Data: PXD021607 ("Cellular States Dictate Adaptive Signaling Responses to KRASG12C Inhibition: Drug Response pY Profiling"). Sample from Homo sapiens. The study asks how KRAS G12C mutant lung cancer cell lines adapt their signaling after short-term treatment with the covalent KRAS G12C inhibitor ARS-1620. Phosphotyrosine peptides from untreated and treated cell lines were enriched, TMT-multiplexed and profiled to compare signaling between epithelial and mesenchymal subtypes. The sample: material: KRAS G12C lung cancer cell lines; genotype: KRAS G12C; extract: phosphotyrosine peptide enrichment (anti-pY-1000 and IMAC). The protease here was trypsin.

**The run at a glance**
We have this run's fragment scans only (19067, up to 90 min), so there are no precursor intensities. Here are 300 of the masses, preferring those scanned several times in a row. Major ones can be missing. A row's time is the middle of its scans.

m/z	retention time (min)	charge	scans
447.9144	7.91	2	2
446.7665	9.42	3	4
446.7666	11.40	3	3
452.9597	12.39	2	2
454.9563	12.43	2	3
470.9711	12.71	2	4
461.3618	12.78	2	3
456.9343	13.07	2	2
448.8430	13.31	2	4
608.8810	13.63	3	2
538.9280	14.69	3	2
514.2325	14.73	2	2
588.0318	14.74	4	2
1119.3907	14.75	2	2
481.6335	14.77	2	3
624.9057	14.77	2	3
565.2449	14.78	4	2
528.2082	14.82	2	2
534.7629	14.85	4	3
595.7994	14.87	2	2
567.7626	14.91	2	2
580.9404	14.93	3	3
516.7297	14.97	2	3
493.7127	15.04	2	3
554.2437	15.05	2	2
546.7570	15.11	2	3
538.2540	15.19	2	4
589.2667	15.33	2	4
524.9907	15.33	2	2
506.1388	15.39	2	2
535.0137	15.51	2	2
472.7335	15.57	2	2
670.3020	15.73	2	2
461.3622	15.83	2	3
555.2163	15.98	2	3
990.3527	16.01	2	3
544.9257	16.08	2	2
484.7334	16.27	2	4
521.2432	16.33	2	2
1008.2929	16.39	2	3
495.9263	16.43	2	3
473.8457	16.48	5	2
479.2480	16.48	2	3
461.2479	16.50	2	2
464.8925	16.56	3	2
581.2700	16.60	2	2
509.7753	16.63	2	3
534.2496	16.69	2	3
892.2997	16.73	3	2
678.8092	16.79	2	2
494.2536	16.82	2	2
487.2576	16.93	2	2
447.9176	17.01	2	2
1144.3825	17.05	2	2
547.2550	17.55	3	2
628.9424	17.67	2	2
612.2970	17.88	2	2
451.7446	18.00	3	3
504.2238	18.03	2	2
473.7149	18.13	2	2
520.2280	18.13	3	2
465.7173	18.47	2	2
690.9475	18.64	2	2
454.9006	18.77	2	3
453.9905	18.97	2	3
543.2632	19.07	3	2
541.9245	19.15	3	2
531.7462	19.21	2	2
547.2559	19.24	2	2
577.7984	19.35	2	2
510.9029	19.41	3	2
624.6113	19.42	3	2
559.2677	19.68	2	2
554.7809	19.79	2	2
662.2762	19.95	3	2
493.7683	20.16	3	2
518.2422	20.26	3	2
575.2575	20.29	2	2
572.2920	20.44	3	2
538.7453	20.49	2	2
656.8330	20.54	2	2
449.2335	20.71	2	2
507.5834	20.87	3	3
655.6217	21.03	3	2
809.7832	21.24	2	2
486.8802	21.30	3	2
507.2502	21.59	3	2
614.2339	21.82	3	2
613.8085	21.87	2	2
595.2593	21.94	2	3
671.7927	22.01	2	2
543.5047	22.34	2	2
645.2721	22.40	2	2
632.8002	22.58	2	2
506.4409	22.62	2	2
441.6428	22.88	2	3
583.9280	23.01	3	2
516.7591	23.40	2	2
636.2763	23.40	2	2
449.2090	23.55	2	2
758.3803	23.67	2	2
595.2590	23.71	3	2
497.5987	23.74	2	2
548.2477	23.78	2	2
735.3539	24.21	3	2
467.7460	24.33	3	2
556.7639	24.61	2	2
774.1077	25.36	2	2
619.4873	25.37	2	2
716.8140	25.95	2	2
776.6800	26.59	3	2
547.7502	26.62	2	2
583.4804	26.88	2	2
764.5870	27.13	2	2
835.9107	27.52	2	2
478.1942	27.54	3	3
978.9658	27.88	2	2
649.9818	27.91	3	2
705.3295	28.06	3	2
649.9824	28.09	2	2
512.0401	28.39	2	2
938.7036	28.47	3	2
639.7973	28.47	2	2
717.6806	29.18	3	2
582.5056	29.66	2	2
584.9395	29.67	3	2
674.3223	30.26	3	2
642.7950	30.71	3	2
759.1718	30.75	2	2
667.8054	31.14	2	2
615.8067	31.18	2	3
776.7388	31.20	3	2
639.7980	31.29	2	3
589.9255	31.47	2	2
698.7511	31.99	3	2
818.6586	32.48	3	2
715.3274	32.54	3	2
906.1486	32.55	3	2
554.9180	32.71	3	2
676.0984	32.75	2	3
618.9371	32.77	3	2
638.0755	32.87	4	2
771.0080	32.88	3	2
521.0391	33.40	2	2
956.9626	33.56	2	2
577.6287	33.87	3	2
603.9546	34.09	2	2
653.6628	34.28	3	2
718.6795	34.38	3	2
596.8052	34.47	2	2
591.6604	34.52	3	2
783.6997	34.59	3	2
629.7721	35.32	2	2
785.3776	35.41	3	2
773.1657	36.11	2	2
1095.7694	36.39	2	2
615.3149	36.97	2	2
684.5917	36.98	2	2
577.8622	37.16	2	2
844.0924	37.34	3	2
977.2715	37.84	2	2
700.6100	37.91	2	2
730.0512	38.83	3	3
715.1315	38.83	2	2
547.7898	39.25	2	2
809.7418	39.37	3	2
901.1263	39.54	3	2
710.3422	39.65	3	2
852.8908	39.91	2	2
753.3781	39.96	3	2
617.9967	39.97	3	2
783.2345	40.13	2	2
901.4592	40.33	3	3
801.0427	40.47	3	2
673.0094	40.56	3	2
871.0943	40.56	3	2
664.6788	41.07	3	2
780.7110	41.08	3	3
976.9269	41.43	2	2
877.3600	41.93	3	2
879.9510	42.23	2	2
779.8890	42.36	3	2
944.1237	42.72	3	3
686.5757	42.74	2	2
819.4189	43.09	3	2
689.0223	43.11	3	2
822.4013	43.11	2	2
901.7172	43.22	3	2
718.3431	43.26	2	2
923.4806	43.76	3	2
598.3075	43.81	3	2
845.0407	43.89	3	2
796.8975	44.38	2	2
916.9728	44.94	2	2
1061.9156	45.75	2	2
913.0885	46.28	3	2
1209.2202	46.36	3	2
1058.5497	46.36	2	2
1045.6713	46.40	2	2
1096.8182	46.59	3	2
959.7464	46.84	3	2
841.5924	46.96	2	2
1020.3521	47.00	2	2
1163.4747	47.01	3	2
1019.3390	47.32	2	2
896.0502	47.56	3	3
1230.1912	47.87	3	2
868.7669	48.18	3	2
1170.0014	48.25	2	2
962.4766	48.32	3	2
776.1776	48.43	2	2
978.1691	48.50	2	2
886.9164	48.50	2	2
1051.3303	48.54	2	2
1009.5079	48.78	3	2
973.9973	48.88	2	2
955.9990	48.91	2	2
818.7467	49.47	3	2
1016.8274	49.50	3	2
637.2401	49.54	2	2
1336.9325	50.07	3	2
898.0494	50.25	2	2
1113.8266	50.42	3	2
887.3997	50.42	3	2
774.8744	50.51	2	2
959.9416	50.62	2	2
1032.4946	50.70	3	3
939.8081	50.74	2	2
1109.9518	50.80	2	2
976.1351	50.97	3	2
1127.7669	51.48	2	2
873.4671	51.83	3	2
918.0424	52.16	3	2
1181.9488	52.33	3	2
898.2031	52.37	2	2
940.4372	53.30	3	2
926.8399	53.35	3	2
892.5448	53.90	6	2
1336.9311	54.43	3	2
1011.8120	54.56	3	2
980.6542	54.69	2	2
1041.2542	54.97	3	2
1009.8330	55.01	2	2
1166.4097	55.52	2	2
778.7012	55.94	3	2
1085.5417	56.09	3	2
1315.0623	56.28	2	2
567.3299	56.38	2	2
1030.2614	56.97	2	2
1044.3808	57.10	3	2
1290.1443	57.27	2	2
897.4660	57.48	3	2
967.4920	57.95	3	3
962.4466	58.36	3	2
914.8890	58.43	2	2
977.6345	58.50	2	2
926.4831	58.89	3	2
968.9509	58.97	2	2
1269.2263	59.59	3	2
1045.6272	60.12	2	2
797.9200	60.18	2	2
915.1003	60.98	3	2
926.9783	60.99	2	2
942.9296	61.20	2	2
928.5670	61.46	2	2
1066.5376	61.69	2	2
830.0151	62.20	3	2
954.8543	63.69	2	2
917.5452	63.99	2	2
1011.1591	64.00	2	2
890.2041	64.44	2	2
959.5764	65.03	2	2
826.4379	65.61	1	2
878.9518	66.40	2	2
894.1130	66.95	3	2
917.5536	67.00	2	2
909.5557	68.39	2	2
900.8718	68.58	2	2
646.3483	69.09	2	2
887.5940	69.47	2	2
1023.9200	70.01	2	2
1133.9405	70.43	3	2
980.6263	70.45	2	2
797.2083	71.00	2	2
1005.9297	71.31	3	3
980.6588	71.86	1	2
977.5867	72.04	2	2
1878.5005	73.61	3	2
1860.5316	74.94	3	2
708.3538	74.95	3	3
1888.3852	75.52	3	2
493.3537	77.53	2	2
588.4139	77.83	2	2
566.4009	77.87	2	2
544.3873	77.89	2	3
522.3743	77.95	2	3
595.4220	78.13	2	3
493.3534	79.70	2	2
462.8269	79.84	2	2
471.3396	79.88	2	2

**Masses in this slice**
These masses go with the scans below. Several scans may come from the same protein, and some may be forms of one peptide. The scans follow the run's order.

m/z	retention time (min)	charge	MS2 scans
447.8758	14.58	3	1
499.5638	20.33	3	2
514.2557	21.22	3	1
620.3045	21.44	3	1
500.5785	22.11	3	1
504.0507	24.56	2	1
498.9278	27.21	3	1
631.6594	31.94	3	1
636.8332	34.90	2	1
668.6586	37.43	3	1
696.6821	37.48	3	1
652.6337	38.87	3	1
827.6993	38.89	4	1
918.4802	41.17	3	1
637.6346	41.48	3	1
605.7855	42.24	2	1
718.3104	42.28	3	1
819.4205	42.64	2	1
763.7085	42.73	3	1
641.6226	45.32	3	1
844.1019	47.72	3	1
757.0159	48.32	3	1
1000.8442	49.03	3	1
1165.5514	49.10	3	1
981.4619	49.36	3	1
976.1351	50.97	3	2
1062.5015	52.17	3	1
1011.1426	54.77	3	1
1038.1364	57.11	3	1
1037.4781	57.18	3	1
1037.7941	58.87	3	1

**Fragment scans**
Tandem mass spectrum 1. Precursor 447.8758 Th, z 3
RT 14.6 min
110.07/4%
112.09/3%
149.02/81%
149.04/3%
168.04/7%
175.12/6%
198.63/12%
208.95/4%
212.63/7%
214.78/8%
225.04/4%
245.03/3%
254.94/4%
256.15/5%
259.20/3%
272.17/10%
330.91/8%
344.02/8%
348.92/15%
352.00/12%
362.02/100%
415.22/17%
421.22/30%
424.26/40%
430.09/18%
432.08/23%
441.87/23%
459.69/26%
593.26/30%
Annotation: 175.12 y1, 272.17 y2, 459.69 y6²⁺, 424.26 b2, 212.63 b2²⁺, 256.15 b3²⁺, 259.20 a1, 415.22 p-H3PO4³⁺, 441.87 p-H2O³⁺, 110.07 Imm-H, 112.09 Imm-R-NH3
Shortlist:
1. (+229.16)-GHSC(+57.02)Y(+79.97)RPR (0.95)
Protein: Small ribosomal subunit protein eS6 (RPS6, P62753)

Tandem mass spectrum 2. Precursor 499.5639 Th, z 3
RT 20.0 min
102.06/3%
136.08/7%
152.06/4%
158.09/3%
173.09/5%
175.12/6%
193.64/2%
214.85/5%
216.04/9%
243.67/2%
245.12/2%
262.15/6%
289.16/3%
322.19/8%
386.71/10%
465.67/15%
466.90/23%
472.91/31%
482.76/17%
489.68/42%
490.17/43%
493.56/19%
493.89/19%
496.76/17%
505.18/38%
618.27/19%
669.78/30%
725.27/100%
Annotation: 175.12 y1, 262.15 y2, 505.18 y3, 725.27 y5, 193.64 b1²⁺, 322.19 b3²⁺, 386.71 b4²⁺, 496.76 b6²⁺, 618.27 b7²⁺, 158.09 y1-NH3, 245.12 y2-NH3, 466.90 p-H3PO4³⁺, 493.56 p-H2O³⁺, 493.89 p-NH3³⁺, 102.06 Imm-E, 136.08 Imm-Y, 216.04 Imm-Y(ph)
Shortlist:
1. (+229.16)-RQEEGYY(+79.97)SR (0.98)
Protein: Afadin (AFDN, P55196)

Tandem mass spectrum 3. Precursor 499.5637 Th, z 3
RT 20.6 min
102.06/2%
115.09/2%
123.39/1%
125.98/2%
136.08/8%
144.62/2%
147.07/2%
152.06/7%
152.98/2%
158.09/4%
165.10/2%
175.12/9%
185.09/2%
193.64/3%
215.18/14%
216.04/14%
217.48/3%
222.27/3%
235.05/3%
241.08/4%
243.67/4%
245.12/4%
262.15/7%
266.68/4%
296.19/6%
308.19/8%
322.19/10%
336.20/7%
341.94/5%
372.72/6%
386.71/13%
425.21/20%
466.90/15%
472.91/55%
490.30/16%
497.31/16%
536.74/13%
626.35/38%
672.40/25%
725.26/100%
Same precursor as scan 2. A modification may sit on another residue here, which would move the fragments between the two sites. Shared peaks include that scan's b1²⁺, b3²⁺, b4²⁺, y1, y2 and y5.
Annotation: 175.12 y1, 262.15 y2, 425.21 y3, 725.26 y5, 193.64 b1²⁺, 322.19 b3²⁺, 386.71 b4²⁺, 536.74 b6²⁺, 158.09 y1-NH3, 245.12 y2-NH3, 497.31 b2-NH3, 626.35 b3-NH3, 466.90 p-H3PO4³⁺, 102.06 Imm-E, 136.08 Imm-Y, 216.04 Imm-Y(ph)
Shortlist:
1. (+229.16)-RQEEGY(+79.97)YSR (0.95)
Protein: Afadin (AFDN, P55196)

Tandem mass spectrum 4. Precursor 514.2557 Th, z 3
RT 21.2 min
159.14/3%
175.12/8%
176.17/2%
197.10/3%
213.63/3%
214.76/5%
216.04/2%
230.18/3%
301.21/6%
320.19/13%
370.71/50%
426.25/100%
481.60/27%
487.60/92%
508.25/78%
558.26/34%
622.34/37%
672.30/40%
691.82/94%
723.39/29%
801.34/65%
Annotation: 175.12 y1, 426.25 y4, 213.63 y4²⁺, 320.19 y6²⁺, 370.71 y7²⁺, 672.30 b3, 801.34 b4, 558.26 b7²⁺, 622.34 y6-NH3, 723.39 y7-NH3, 481.60 p-H3PO4³⁺, 508.25 p-H2O³⁺, 216.04 Imm-Y(ph)
Shortlist:
1. (+229.16)-AY(+79.97)QETGRPGPR (0.99)
Protein: Partitioning defective 3 homolog B (PARD3B, Q8TEW8)

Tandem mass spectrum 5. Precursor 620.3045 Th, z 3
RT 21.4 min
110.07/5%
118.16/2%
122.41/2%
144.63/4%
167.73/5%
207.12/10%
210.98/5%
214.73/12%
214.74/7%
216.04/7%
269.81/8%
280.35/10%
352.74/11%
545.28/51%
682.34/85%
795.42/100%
Annotation: 545.28 y4, 682.34 y5, 795.42 y6, 110.07 Imm-H, 216.04 Imm-Y(ph)
Shortlist:
1. (+229.16)-TQQY(+79.97)PHLHQQNR (0.80)
2. (+229.16)-T(+79.97)QQYPHLHQQNR (0.05)
Protein: Protein TANC2 (TANC2, Q9HCD6)

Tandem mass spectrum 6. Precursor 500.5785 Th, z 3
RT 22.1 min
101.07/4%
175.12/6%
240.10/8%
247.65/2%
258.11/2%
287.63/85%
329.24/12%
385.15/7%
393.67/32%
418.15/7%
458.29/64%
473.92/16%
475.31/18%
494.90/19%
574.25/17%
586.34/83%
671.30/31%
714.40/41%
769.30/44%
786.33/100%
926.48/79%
Annotation: 175.12 y1, 574.25 y3, 287.63 y3²⁺, 786.33 y5, 393.67 y5²⁺, 329.24 b1, 458.29 b2, 586.34 b3, 714.40 b4, 926.48 b6, 769.30 y5-NH3, 385.15 y5-NH3²⁺, 494.90 p-NH3³⁺, 240.10 internal-EQ-H2O, 258.11 internal-EQ, 101.07 Imm-Q
Shortlist:
1. (+229.16)-VEQQPDY(+79.97)RR (0.98)
Protein: Afadin (AFDN, P55196)

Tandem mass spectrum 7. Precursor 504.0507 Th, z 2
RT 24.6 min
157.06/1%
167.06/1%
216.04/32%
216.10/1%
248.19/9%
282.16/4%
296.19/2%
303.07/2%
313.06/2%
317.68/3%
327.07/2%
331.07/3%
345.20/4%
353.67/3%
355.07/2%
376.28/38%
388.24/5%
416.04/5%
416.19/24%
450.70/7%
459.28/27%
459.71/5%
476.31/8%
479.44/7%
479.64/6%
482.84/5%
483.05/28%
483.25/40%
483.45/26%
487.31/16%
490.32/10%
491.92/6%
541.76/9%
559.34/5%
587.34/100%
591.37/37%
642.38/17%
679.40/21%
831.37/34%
Annotation: nothing assigned
Shortlist: no peptide assigned

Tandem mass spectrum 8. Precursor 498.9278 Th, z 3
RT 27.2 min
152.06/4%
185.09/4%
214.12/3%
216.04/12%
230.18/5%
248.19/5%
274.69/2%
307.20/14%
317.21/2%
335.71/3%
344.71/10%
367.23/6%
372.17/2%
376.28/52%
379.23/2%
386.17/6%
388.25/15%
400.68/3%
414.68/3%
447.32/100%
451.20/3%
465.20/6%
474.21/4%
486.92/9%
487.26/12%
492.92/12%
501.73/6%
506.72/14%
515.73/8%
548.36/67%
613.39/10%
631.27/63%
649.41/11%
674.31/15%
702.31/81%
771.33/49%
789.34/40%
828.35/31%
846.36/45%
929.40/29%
Annotation: 376.28 y1, 447.32 y2, 548.36 y3, 274.69 y3²⁺, 649.41 y4, 317.21 b1, 388.25 b2, 631.27 b3, 702.31 b4, 789.34 b5, 846.36 b6, 344.71 y5-H2O²⁺, 771.33 b5-H2O, 828.35 b6-H2O, 929.40 b7-H2O, 674.31 a4, 492.92 p-H2O³⁺, 216.04 Imm-Y(ph)
Shortlist:
1. (+229.16)-SAY(+79.97)ASGTTAK(+229.16) (0.99)
Protein: Afadin (AFDN, P55196)

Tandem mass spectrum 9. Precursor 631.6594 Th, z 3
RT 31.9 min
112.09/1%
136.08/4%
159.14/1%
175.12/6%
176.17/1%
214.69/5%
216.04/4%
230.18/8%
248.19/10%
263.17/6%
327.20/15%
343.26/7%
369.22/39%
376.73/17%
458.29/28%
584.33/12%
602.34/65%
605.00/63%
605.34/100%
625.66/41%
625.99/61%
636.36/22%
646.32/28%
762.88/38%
Annotation: 175.12 y1, 369.22 y3, 263.17 y4²⁺, 327.20 y5²⁺, 376.73 y6²⁺, 646.32 y10²⁺, 458.29 b2, 602.34 b4, 762.88 b11²⁺, 636.36 y5-NH3, 584.33 b4-H2O, 625.66 p-H2O³⁺, 625.99 p-NH3³⁺, 112.09 Imm-R-NH3, 136.08 Imm-Y, 216.04 Imm-Y(ph)
Shortlist:
1. (+229.16)-LDGSPY(+79.97)AQVQRPPR (0.99)
Protein: Tensin-2 (TNS2, Q63HR2)

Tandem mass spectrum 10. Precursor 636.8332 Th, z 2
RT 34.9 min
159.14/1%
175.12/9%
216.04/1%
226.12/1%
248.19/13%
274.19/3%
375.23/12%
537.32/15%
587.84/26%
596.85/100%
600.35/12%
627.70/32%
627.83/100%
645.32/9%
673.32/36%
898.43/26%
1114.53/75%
Annotation: 175.12 y1, 274.19 y2, 375.23 y3, 600.35 y5, 673.32 b3, 898.43 b5, 645.32 a3, 587.84 p-H3PO4²⁺, 627.83 p-H2O²⁺, 226.12 internal-PQ, 216.04 Imm-Y(ph)
Shortlist:
1. (+229.16)-SY(+79.97)LPQTVR (0.95)
Protein: Interleukin-6 receptor subunit beta (IL6ST, P40189)

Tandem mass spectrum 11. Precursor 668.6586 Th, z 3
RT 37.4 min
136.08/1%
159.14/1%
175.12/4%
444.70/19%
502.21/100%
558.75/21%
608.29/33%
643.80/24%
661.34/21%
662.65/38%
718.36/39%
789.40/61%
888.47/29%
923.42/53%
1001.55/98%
Annotation: 175.12 y1, 661.34 y7, 718.36 y8, 789.40 y9, 888.47 y10, 1001.55 y11, 444.70 b5²⁺, 502.21 b6²⁺, 558.75 b7²⁺, 608.29 b8²⁺, 643.80 b9²⁺, 662.65 p-H2O³⁺, 136.08 Imm-Y
Shortlist:
1. (+229.16)-Y(+79.97)GSRDDLVAGPGFGGAR (0.85)
2. (+229.16)-YGS(+79.97)RDDLVAGPGFGGAR (0.05)
Protein: Palmitoyltransferase ZDHHC8 (ZDHHC8, Q9ULC8)

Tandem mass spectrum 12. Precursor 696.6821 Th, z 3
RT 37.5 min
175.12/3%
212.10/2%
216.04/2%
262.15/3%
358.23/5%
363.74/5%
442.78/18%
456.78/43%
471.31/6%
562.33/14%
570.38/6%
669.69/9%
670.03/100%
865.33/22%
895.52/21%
Annotation: 175.12 y1, 262.15 y2, 865.33 y6, 358.23 b1, 471.31 b2, 570.38 b3, 363.74 b4²⁺, 456.78 b6²⁺, 562.33 b8²⁺, 895.52 b6-NH3, 212.10 internal-PN, 216.04 Imm-Y(ph)
Shortlist:
1. (+229.16)-QLVRGEPNVSY(+79.97)IC(+57.02)SR selected as M+1 (0.95)
Protein: Glycogen synthase kinase-3 beta (GSK3B, P49841) (or a close relative)

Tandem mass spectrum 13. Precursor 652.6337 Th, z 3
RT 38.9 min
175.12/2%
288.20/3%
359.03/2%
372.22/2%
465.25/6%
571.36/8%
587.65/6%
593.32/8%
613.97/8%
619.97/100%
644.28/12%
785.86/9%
Annotation: 175.12 y1, 288.20 y2, 372.22 b6²⁺, 465.25 b8²⁺, 644.28 b10²⁺, 571.36 y5-H3PO4, 785.86 b13-H3PO4²⁺, 619.97 p-H3PO4³⁺
Shortlist:
1. (+229.16)-GGVGSRADY(+79.97)DTLS(+79.97)LR (0.55)
2. (+229.16)-GGVGSRADY(+79.97)DT(+79.97)LSLR (0.30)
Protein: Plakophilin-3 (PKP3, Q9Y446)

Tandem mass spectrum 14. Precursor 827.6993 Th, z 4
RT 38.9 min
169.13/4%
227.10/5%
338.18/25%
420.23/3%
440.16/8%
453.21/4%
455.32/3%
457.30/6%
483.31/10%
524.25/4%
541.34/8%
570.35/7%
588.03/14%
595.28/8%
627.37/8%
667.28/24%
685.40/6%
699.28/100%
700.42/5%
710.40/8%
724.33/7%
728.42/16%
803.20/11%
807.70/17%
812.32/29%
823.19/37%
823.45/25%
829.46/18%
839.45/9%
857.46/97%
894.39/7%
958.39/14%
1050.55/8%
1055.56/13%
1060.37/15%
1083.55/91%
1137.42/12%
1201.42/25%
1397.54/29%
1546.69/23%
Annotation: 685.40 y6, 1546.69 y13, 457.30 b4²⁺, 541.34 b6²⁺, 588.03 b10³⁺, 803.20 p-H3PO4⁴⁺, 823.19 p-H2O⁴⁺, 823.45 p-NH3⁴⁺
Shortlist:
1. (+229.16)-TPK(+229.16)QPAPK(+229.16)PEPSFSEY(+79.97)ASVQVPR (0.60)
Protein: Tyrosine-protein phosphatase non-receptor type substrate 1 (SIRPA, P78324), if the peptide is right

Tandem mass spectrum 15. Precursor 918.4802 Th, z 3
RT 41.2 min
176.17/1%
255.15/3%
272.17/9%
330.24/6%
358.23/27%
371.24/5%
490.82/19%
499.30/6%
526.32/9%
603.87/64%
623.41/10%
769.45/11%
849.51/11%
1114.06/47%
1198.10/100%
Annotation: 272.17 y2, 371.24 y3, 499.30 y4, 1114.06 y17²⁺, 1198.10 y19²⁺, 358.23 b1, 526.32 b3, 490.82 b5²⁺, 603.87 b7²⁺, 769.45 b10²⁺, 255.15 y2-NH3, 330.24 a1, 623.41 internal-PAPK(+229.16), 849.51 internal-PAPK(+229.16)PE
Shortlist:
1. (+229.16)-QPAPK(+229.16)PEPSFSEY(+79.97)ASVQVPR selected as M+1 (0.80)
Protein: Tyrosine-protein phosphatase non-receptor type substrate 1 (SIRPA, P78324), if the peptide is right

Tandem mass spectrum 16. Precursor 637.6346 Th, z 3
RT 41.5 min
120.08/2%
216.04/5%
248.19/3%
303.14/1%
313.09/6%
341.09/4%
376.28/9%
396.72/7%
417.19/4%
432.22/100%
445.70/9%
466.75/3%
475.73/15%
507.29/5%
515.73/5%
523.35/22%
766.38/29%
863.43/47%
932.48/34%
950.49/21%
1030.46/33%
Annotation: 376.28 y1, 523.35 y2, 766.38 y3, 863.43 y4, 432.22 y4²⁺, 475.73 y5²⁺, 303.14 b3²⁺, 417.19 b5²⁺, 445.70 b6²⁺, 507.29 b3-H3PO4, 396.72 b6-H3PO4²⁺, 950.49 b8-H3PO4, 1030.46 b8-H2O, 515.73 b8-H2O²⁺, 313.09 internal-PY(+79.97)-CO, 341.09 internal-PY(+79.97), 120.08 Imm-F, 216.04 Imm-Y(ph)
Shortlist:
1. (+229.16)-HAS(+79.97)LDGASPY(+79.97)FK(+229.16) (0.99)
Protein: Voltage-dependent calcium channel beta subunit-associated regulatory protein (CBARP, Q8N350)

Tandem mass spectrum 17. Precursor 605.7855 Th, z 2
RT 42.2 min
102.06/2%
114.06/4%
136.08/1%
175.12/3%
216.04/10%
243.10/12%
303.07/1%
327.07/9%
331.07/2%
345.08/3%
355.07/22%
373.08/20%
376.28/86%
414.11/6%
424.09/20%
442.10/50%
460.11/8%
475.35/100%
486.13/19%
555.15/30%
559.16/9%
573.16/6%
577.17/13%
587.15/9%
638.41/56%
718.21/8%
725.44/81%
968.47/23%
Annotation: 376.28 y1, 475.35 y2, 638.41 y3, 725.44 y4, 968.47 y5, 114.06 b1, 243.10 b2, 486.13 b3, 573.16 b4, 555.15 b4-H2O, 718.21 b5-H2O, 303.07 internal-Y(+79.97)S-CO, 331.07 internal-Y(+79.97)S, 345.08 internal-EY(+79.97)-CO, 355.07 internal-EY(+79.97)-H2O, 373.08 internal-EY(+79.97), 442.10 internal-EY(+79.97)S-H2O, 460.11 internal-EY(+79.97)S, 102.06 Imm-E, 136.08 Imm-Y, 216.04 Imm-Y(ph)
Shortlist:
1. (+42.01)-AEY(+79.97)SYVK(+229.16) (0.99)
Protein: Protein FRG1 (FRG1, Q14331)

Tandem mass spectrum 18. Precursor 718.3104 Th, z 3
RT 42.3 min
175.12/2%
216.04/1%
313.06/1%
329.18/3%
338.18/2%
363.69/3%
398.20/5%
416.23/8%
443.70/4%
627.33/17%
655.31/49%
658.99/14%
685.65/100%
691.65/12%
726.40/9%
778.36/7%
Annotation: 175.12 y1, 338.18 y2, 329.18 y4²⁺, 416.23 b2, 627.33 b4, 726.40 b5, 363.69 y5-H3PO4²⁺, 443.70 y6-H3PO4²⁺, 685.65 p-H3PO4³⁺, 216.04 Imm-Y(ph)
Shortlist:
1. (+229.16)-GEPNVSY(+79.97)IC(+57.02)S(+79.97)RYYR (0.70)
2. (+229.16)-GEPNVS(+79.97)YIC(+57.02)S(+79.97)RYYR (0.15)
3. (+229.16)-GEPNVSY(+79.97)IC(+57.02)SRY(+79.97)YR (0.05)
Protein: Glycogen synthase kinase-3 beta (GSK3B, P49841) (or a close relative)

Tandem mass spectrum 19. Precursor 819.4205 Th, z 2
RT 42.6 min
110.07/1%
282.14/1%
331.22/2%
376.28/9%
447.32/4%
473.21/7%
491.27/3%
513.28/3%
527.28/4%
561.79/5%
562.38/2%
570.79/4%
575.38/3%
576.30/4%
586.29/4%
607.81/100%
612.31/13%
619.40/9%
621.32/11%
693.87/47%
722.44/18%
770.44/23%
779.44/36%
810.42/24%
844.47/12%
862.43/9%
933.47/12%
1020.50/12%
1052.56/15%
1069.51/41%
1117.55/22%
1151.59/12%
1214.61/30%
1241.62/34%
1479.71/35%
Annotation: 376.28 y1, 447.32 y2, 575.38 y3, 722.44 y4, 1052.56 y8, 473.21 b1, 586.29 b2, 770.44 p-H3PO4²⁺, 810.42 p-H2O²⁺
Shortlist:
1. (+229.16)-Y(+79.97)IGSADFQAK(+229.16) (0.99)
Protein: G-protein coupled receptor 176 (GPR176, Q14439)

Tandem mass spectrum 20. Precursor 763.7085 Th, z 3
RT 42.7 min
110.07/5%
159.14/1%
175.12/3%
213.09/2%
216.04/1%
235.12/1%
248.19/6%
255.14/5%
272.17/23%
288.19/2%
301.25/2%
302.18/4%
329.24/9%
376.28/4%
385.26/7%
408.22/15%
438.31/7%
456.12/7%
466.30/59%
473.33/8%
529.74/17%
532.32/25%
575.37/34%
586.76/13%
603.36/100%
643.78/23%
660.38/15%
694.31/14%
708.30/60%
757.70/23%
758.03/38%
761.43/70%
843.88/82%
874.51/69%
Annotation: 175.12 y1, 272.17 y2, 385.26 y3, 532.32 y4, 660.38 y5, 761.43 y6, 874.51 y7, 843.88 y13²⁺, 329.24 b1, 466.30 b2, 603.36 b3, 302.18 b3²⁺, 408.22 b5²⁺, 529.74 b6²⁺, 586.76 b7²⁺, 643.78 b8²⁺, 708.30 b9²⁺, 255.14 y2-NH3, 301.25 a1, 438.31 a2, 575.37 a3, 757.70 p-H2O³⁺, 758.03 p-NH3³⁺, 213.09 internal-PD, 235.12 internal-HP, 456.12 internal-PDY(+79.97), 110.07 Imm-H, 216.04 Imm-Y(ph)
Shortlist:
1. (+229.16)-VHHPDY(+79.97)NNELTQFLPR (0.99)
Protein: PDZ domain-containing protein 11 (PDZD11, Q5EBL8)

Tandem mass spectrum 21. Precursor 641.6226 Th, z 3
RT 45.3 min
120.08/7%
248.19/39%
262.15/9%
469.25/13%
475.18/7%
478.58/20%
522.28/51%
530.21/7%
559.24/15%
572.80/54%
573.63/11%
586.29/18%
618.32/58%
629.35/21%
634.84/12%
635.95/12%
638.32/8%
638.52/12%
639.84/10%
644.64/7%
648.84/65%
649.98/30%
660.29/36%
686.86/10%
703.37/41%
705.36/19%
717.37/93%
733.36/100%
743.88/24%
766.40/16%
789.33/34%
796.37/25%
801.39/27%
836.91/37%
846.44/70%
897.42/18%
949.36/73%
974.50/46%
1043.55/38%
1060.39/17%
Annotation: 262.15 y2, 559.24 y4, 660.29 y5, 789.33 y6, 949.36 y7, 475.18 y7²⁺, 586.29 b2, 733.36 b3, 846.44 b4, 974.50 b5, 1060.39 y8-NH3, 530.21 y8-H2O²⁺, 705.36 a3, 635.95 p-NH3³⁺, 120.08 Imm-F
Shortlist:
1. (+229.16)-LY(+79.97)FLQC(+57.02)ETC(+57.02)HSR (0.99)
Protein: Eukaryotic translation initiation factor 2 subunit 2 (EIF2S2, P20042)

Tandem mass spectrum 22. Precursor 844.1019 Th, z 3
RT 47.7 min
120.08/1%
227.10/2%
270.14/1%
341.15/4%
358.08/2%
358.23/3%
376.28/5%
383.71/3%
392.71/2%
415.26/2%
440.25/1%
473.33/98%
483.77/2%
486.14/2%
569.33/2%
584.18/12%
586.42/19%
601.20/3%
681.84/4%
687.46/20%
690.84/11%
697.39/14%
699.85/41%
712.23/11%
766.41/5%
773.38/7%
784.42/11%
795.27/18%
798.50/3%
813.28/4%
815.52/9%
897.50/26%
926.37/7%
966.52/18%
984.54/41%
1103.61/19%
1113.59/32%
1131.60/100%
Annotation: 376.28 y1, 473.33 y2, 586.42 y3, 687.46 y4, 815.52 y5, 699.85 y9²⁺, 773.38 y10²⁺, 358.23 b1, 415.26 b2, 569.33 b4, 697.39 b5, 784.42 b6, 897.50 b7, 984.54 b8, 1131.60 b9, 798.50 y5-NH3, 690.84 y9-H2O²⁺, 766.41 b6-H2O, 966.52 b8-H2O, 1113.59 b9-H2O, 1103.61 a9, 227.10 internal-PE, 341.15 internal-PEN, 358.08 internal-NY(+79.97), 440.25 internal-QTLP, 486.14 internal-NY(+79.97)Q, 584.18 internal-PENY(+79.97), 712.23 internal-PENY(+79.97)Q, 120.08 Imm-F
Shortlist:
1. (+229.16)-QGPGQSLSFPENY(+79.97)QTLPK(+229.16) selected as M+1 (0.99)
Protein: Pleckstrin homology domain-containing family A member 7 (PLEKHA7, Q6IQ23)

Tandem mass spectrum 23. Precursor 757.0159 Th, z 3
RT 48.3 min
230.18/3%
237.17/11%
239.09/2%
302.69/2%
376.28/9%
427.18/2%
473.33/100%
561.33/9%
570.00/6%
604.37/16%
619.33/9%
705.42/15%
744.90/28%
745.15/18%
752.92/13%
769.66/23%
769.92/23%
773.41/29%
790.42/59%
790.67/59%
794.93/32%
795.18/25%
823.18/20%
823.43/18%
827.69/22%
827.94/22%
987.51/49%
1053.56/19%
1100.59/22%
Annotation: nothing assigned
Shortlist: no peptide assigned

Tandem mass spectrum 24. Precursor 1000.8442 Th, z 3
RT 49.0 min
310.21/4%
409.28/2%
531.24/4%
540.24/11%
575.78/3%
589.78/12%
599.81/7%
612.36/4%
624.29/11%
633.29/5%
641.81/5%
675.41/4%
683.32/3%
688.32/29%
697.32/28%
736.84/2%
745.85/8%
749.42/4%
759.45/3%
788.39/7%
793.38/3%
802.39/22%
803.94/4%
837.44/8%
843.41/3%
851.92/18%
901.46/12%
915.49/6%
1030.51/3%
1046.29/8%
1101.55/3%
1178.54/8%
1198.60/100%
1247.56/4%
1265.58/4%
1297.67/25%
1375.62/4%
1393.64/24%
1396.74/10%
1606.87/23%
Annotation: 915.49 y7, 1030.51 y8, 1101.55 y9, 1198.60 y10, 599.81 y10²⁺, 1297.67 y11, 1396.74 y12, 1606.87 y14, 803.94 y14²⁺, 612.36 b4, 749.42 b5, 540.24 b7²⁺, 1178.54 b8, 589.78 b8²⁺, 1265.58 b9, 633.29 b9²⁺, 1393.64 b10, 697.32 b10²⁺, 745.85 b11²⁺, 802.39 b12²⁺, 851.92 b13²⁺, 901.46 b14²⁺, 531.24 b7-H2O²⁺, 1247.56 b9-H2O, 624.29 b9-H2O²⁺, 1375.62 b10-H2O, 688.32 b10-H2O²⁺, 736.84 b11-H2O²⁺, 793.38 b12-H2O²⁺, 843.41 b13-NH3²⁺, 310.21 internal-PLV, 409.28 internal-PLVV
Shortlist:
1. (+229.16)-LPGDHSY(+79.97)VSQPLVVPADQQLEIER selected as M+1 (0.99)
Protein: Protein FAM171A1 (FAM171A1, Q5VUB5)

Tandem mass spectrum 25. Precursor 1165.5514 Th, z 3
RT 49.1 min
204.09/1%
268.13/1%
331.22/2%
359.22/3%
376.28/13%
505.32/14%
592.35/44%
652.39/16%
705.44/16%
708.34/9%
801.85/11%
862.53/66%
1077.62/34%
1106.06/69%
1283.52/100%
Annotation: 376.28 y1, 505.32 y2, 652.39 y3, 862.53 y5, 1077.62 y7, 1106.06 y16²⁺, 359.22 b1, 708.34 b4, 1283.52 b10, 801.85 b12²⁺, 331.22 a1
Shortlist:
1. (+229.16)-EGYESSGNDDYRGSY(+79.97)NTVLSQPLFEK(+229.16) selected as M+1 (0.70)
2. (+229.16)-EGYESSGNDDYRGS(+79.97)YNTVLSQPLFEK(+229.16) selected as M+1 (0.10)
3. (+229.16)-EGYESSGNDDYRGSYNT(+79.97)VLSQPLFEK(+229.16) selected as M+1 (0.10)
Protein: Protein FAM171A1 (FAM171A1, Q5VUB5)

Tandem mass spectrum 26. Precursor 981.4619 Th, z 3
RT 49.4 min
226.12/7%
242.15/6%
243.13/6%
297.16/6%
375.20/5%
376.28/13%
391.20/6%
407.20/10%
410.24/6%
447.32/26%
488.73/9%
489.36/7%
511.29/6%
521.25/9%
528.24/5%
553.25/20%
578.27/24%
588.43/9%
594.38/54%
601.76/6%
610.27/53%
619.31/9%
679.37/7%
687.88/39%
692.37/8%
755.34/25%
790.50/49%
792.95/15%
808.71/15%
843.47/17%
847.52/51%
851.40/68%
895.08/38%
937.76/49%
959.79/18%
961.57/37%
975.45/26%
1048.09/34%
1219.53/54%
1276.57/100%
Annotation: 391.20 y3, 619.31 b3, 407.20 b5²⁺, 488.73 b6²⁺, 553.25 b7²⁺, 1219.53 b8, 610.27 b8²⁺, 242.15 y2-H2O, 243.13 y2-NH3, 692.37 b4-CH4SO, 601.76 b8-NH3²⁺, 959.79 p-CH4SO³⁺, 975.45 p-NH3³⁺
Shortlist:
1. (+229.16)-M(+15.99)QNHGYENPTY(+79.97)K(+229.16)YLEQMQI selected as M+1 (0.35)
2. (+229.16)-M(+15.99)QNHGYENPTYK(+229.16)Y(+79.97)LEQMQI selected as M+1 (0.25)
3. (+229.16)-M(+15.99)QNHGYENPT(+79.97)YK(+229.16)YLEQMQI selected as M+1 (0.10)
Protein: Amyloid beta precursor like protein 2 (APLP2, Q06481), if the peptide is right

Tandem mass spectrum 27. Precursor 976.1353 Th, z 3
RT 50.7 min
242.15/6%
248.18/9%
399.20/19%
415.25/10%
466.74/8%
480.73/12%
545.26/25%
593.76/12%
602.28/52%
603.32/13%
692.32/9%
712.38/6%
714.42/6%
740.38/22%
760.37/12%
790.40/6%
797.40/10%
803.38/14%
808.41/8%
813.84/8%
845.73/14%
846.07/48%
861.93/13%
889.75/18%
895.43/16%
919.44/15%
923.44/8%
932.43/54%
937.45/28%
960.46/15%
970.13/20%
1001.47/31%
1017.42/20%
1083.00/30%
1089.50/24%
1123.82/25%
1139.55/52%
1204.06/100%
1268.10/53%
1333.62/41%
Annotation: 861.93 y11²⁺, 603.32 b3, 740.38 b4, 797.40 b5, 399.20 b5²⁺, 960.46 b6, 480.73 b6²⁺, 1089.50 b7, 545.26 b7²⁺, 602.28 b8²⁺, 1001.47 b12²⁺, 1083.00 b13²⁺, 1139.55 b14²⁺, 1204.06 b15²⁺, 1268.10 b16²⁺, 1333.62 b17²⁺, 242.15 y2-H2O, 593.76 b8-NH3²⁺, 692.32 b10-H2O²⁺, 813.84 b11-H2O²⁺, 712.38 a4, 970.13 p-NH3³⁺
Shortlist:
1. (+229.16)-MQNHGYENPTY(+79.97)K(+229.16)YLEQMQI selected as M+1 (0.90)
Protein: Amyloid beta precursor like protein 2 (APLP2, Q06481)

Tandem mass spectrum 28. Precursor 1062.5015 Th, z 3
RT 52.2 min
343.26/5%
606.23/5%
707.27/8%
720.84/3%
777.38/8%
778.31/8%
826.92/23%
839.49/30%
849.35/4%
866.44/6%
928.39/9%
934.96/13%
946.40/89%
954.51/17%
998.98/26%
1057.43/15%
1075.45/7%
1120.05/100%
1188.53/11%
Annotation: 606.23 y4, 707.27 y5, 778.31 y6, 849.35 y7, 946.40 y8, 1075.45 y9, 1188.53 y10, 839.49 b7, 954.51 b8, 720.84 b11²⁺, 777.38 b12²⁺, 826.92 b13²⁺, 934.96 b15²⁺, 998.98 b16²⁺, 1120.05 b18²⁺, 928.39 y8-H2O, 1057.43 y9-H2O
Shortlist:
1. (+229.16)-LGPGGLDDRY(+79.97)SLVSEQLEPAATSTY(+79.97)R selected as M+1 (0.95)
Protein: Plakophilin-3 (PKP3, Q9Y446)

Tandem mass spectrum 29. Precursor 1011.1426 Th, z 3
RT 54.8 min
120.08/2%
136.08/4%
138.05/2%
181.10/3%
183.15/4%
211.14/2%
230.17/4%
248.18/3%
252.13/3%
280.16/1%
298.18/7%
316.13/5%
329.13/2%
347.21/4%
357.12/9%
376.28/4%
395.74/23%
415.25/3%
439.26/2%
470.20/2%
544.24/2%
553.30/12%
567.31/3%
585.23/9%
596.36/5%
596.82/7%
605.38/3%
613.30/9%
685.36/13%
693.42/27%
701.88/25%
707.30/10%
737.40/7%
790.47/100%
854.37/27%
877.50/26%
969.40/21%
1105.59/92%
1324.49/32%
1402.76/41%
Annotation: 376.28 y1, 596.36 y3, 693.42 y4, 347.21 y4²⁺, 790.47 y5, 395.74 y5²⁺, 877.50 y6, 439.26 y6²⁺, 1105.59 y8, 553.30 y8²⁺, 596.82 y9²⁺, 1402.76 y11, 701.88 y11²⁺, 737.40 y12²⁺, 544.24 b2, 707.30 b3, 854.37 b4, 969.40 b5, 183.15 internal-PL-CO, 211.14 internal-PL, 252.13 internal-PPG, 280.16 internal-PLS-H2O, 298.18 internal-PLS, 316.13 internal-SPM, 567.31 internal-PTAPLS, 613.30 internal-PLSPMS, 120.08 Imm-F, 136.08 Imm-Y, 230.17 whole tag
Shortlist:
1. (+229.16)-Y(+79.97)AYFN(+0.98)GC(+57.02)SSPTAPLSPMSPPGYK(+229.16) (0.90)
Protein: Gap junction alpha-1 protein (GJA1, P17302)

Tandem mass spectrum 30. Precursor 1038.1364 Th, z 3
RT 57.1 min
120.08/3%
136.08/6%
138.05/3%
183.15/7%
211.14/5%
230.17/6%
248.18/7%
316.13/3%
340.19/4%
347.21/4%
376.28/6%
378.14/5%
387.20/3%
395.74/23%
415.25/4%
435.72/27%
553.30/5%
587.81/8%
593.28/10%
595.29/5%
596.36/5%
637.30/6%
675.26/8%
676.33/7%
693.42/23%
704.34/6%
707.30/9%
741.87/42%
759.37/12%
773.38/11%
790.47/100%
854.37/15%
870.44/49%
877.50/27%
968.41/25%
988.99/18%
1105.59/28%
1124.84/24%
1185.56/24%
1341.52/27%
Annotation: 376.28 y1, 596.36 y3, 693.42 y4, 347.21 y4²⁺, 790.47 y5, 395.74 y5²⁺, 877.50 y6, 1105.59 y8, 553.30 y8²⁺, 741.87 y11²⁺, 707.30 b3, 854.37 b4, 968.41 b5, 587.81 y9-H3PO4²⁺, 1341.52 b9-H2O, 183.15 internal-PL-CO, 211.14 internal-PL, 316.13 internal-PMS, 378.14 internal-PLS(+79.97), 120.08 Imm-F, 136.08 Imm-Y, 230.17 whole tag
Shortlist:
1. (+229.16)-Y(+79.97)AYFNGC(+57.02)SSPTAPLS(+79.97)PMSPPGYK(+229.16) selected as M+2 (0.80)
2. (+229.16)-YAY(+79.97)FNGC(+57.02)SSPTAPLS(+79.97)PMSPPGYK(+229.16) selected as M+2 (0.15)
Protein: Gap junction alpha-1 protein (GJA1, P17302)

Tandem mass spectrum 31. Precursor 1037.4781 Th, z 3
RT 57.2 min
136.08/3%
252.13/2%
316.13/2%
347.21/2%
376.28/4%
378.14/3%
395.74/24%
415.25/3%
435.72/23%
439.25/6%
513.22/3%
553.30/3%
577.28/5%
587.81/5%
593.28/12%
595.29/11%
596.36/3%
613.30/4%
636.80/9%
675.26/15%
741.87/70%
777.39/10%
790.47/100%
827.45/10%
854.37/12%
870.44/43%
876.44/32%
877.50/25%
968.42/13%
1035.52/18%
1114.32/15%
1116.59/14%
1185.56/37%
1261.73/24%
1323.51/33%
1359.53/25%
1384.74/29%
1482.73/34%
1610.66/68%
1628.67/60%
Relative to scan 29, the neutral mass is about 79.01 Da heavier. Shared peaks include that scan's y1, y3, y4²⁺, y5, y5²⁺, y6, y6²⁺ and y8²⁺.
Annotation: 376.28 y1, 596.36 y3, 347.21 y4²⁺, 790.47 y5, 395.74 y5²⁺, 877.50 y6, 439.25 y6²⁺, 553.30 y8²⁺, 636.80 y9²⁺, 1482.73 y11, 741.87 y11²⁺, 777.39 y12²⁺, 876.44 y14²⁺, 854.37 b4, 968.42 b5, 1359.53 b9, 1628.67 b12, 587.81 y9-H3PO4²⁺, 1384.74 y11-H3PO4, 827.45 y14-H3PO4²⁺, 1610.66 b12-H2O, 252.13 internal-PPG, 316.13 internal-PMS, 378.14 internal-PLS(+79.97), 136.08 Imm-Y
Shortlist:
1. (+229.16)-Y(+79.97)AYFNGC(+57.02)SSPTAPLS(+79.97)PMSPPGYK(+229.16) (0.80)
2. (+229.16)-Y(+79.97)AYFNGC(+57.02)SSPTAPLSPMS(+79.97)PPGYK(+229.16) (0.05)
Protein: Gap junction alpha-1 protein (GJA1, P17302)

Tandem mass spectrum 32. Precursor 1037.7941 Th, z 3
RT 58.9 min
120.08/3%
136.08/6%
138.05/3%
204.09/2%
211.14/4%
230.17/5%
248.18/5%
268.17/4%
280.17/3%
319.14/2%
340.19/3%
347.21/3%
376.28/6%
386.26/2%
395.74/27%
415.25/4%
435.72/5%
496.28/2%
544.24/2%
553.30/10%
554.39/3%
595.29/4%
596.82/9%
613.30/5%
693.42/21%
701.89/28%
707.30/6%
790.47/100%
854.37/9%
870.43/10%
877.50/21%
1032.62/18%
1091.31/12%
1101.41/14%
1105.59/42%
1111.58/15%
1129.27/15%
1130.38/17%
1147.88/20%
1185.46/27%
Annotation: 376.28 y1, 693.42 y4, 347.21 y4²⁺, 790.47 y5, 395.74 y5²⁺, 877.50 y6, 1105.59 y8, 553.30 y8²⁺, 596.82 y9²⁺, 701.89 y11²⁺, 544.24 b2, 707.30 b3, 854.37 b4, 1185.46 b7, 211.14 internal-PL, 319.14 internal-FNG, 613.30 internal-PLSPMS, 120.08 Imm-F, 136.08 Imm-Y, 230.17 whole tag
Shortlist:
1. (+229.16)-Y(+79.97)AYFNGC(+57.02)SS(+79.97)PTAPLSPMSPPGYK(+229.16) selected as M+1 (0.55)
2. (+229.16)-Y(+79.97)AYFN(+0.98)GC(+57.02)S(+79.97)SPTAPLSPMSPPGYK(+229.16) (0.15)
3. (+229.16)-Y(+79.97)AYFNGC(+57.02)SSPT(+79.97)APLSPMSPPGYK(+229.16) selected as M+1 (0.10)
4. (+229.16)-Y(+79.97)AYFNGC(+57.02)S(+79.97)SPTAPLSPMSPPGYK(+229.16) selected as M+1 (0.05)
Protein: Gap junction alpha-1 protein (GJA1, P17302)

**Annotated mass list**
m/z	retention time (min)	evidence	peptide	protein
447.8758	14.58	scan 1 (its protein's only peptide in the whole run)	(+229.16)-GHSC(+57.02)Y(+79.97)RPR	RPS6 (rests on one peptide)
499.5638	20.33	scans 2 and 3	(+229.16)-RQEEGYY(+79.97)SR	AFDN
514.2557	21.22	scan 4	(+229.16)-AY(+79.97)QETGRPGPR	PARD3B
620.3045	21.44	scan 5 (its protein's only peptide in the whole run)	(+229.16)-TQQY(+79.97)PHLHQQNR (site uncertain)	TANC2 (rests on one peptide)
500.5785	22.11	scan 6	(+229.16)-VEQQPDY(+79.97)RR	AFDN
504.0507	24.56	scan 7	unknown	-
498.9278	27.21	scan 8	(+229.16)-SAY(+79.97)ASGTTAK(+229.16)	AFDN
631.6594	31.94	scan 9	(+229.16)-LDGSPY(+79.97)AQVQRPPR	TNS2
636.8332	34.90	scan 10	(+229.16)-SY(+79.97)LPQTVR	IL6ST
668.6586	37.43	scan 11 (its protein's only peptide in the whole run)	(+229.16)-Y(+79.97)GSRDDLVAGPGFGGAR (site uncertain)	ZDHHC8 (rests on one peptide)
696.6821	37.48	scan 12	(+229.16)-QLVRGEPNVSY(+79.97)IC(+57.02)SR selected as M+1	GSK3B (or a close relative)
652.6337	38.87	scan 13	(+229.16)-GGVGSRADY(+79.97)DTLS(+79.97)LR (site uncertain)	PKP3
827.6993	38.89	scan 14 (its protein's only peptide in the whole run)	(+229.16)-TPK(+229.16)QPAPK(+229.16)PEPSFSEY(+79.97)ASVQVPR (uncertain)	SIRPA, if the peptide is right (rests on one peptide)
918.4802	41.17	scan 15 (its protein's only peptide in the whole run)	(+229.16)-QPAPK(+229.16)PEPSFSEY(+79.97)ASVQVPR selected as M+1 (uncertain)	SIRPA, if the peptide is right (rests on one peptide)
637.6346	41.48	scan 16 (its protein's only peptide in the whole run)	(+229.16)-HAS(+79.97)LDGASPY(+79.97)FK(+229.16)	CBARP (rests on one peptide)
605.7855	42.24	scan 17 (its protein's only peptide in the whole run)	(+42.01)-AEY(+79.97)SYVK(+229.16)	FRG1 (rests on one peptide)
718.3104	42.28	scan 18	(+229.16)-GEPNVSY(+79.97)IC(+57.02)S(+79.97)RYYR (site uncertain)	GSK3B (or a close relative)
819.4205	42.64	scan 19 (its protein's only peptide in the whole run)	(+229.16)-Y(+79.97)IGSADFQAK(+229.16)	GPR176 (rests on one peptide)
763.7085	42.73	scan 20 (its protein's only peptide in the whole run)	(+229.16)-VHHPDY(+79.97)NNELTQFLPR	PDZD11 (rests on one peptide)
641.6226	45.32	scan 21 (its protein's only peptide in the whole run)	(+229.16)-LY(+79.97)FLQC(+57.02)ETC(+57.02)HSR	EIF2S2 (rests on one peptide)
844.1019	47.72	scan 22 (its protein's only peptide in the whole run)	(+229.16)-QGPGQSLSFPENY(+79.97)QTLPK(+229.16) selected as M+1	PLEKHA7 (rests on one peptide)
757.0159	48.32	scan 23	unknown	-
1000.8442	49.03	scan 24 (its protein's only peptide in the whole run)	(+229.16)-LPGDHSY(+79.97)VSQPLVVPADQQLEIER selected as M+1	FAM171A1 (rests on one peptide)
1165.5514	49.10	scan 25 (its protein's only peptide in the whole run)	(+229.16)-EGYESSGNDDYRGSY(+79.97)NTVLSQPLFEK(+229.16) selected as M+1 (site uncertain)	FAM171A1 (rests on one peptide)
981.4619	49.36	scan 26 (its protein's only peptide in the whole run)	(+229.16)-M(+15.99)QNHGYENPTY(+79.97)K(+229.16)YLEQMQI selected as M+1 (only a guess)	APLP2, if the peptide is right (rests on one peptide)
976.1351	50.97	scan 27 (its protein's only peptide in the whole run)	(+229.16)-MQNHGYENPTY(+79.97)K(+229.16)YLEQMQI selected as M+1	APLP2 (rests on one peptide)
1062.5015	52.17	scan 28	(+229.16)-LGPGGLDDRY(+79.97)SLVSEQLEPAATSTY(+79.97)R selected as M+1	PKP3
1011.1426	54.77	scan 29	(+229.16)-Y(+79.97)AYFN(+0.98)GC(+57.02)SSPTAPLSPMSPPGYK(+229.16)	GJA1
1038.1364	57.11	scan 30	(+229.16)-Y(+79.97)AYFNGC(+57.02)SSPTAPLS(+79.97)PMSPPGYK(+229.16) selected as M+2 (site uncertain)	GJA1
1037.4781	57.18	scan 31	(+229.16)-Y(+79.97)AYFNGC(+57.02)SSPTAPLS(+79.97)PMSPPGYK(+229.16) (site uncertain)	GJA1
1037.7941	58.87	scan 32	(+229.16)-Y(+79.97)AYFNGC(+57.02)SS(+79.97)PTAPLSPMSPPGYK(+229.16) selected as M+1 (modification uncertain)	GJA1

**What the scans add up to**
- Scans 2, 3, 6 and 8: 3 peptides of Afadin (AFDN, P55196). These scans cover residues 578-586, 1187-1196 and 1651-1659 of its 1824 residues.
- Scans 12 and 18: 2 peptides of Glycogen synthase kinase-3 beta (GSK3B, P49841). These scans cover residues 206-223 of its 420 residues. Each could also come from a close relative.
- Scans 13 and 28: 2 peptides of Plakophilin-3 (PKP3, Q9Y446). These scans cover residues 168-182 and 186-211 of its 797 residues.
- Scans 24 and 25: 2 peptides of Protein FAM171A1 (FAM171A1, Q5VUB5). These scans cover residues 475-500 and 590-613 of its 890 residues.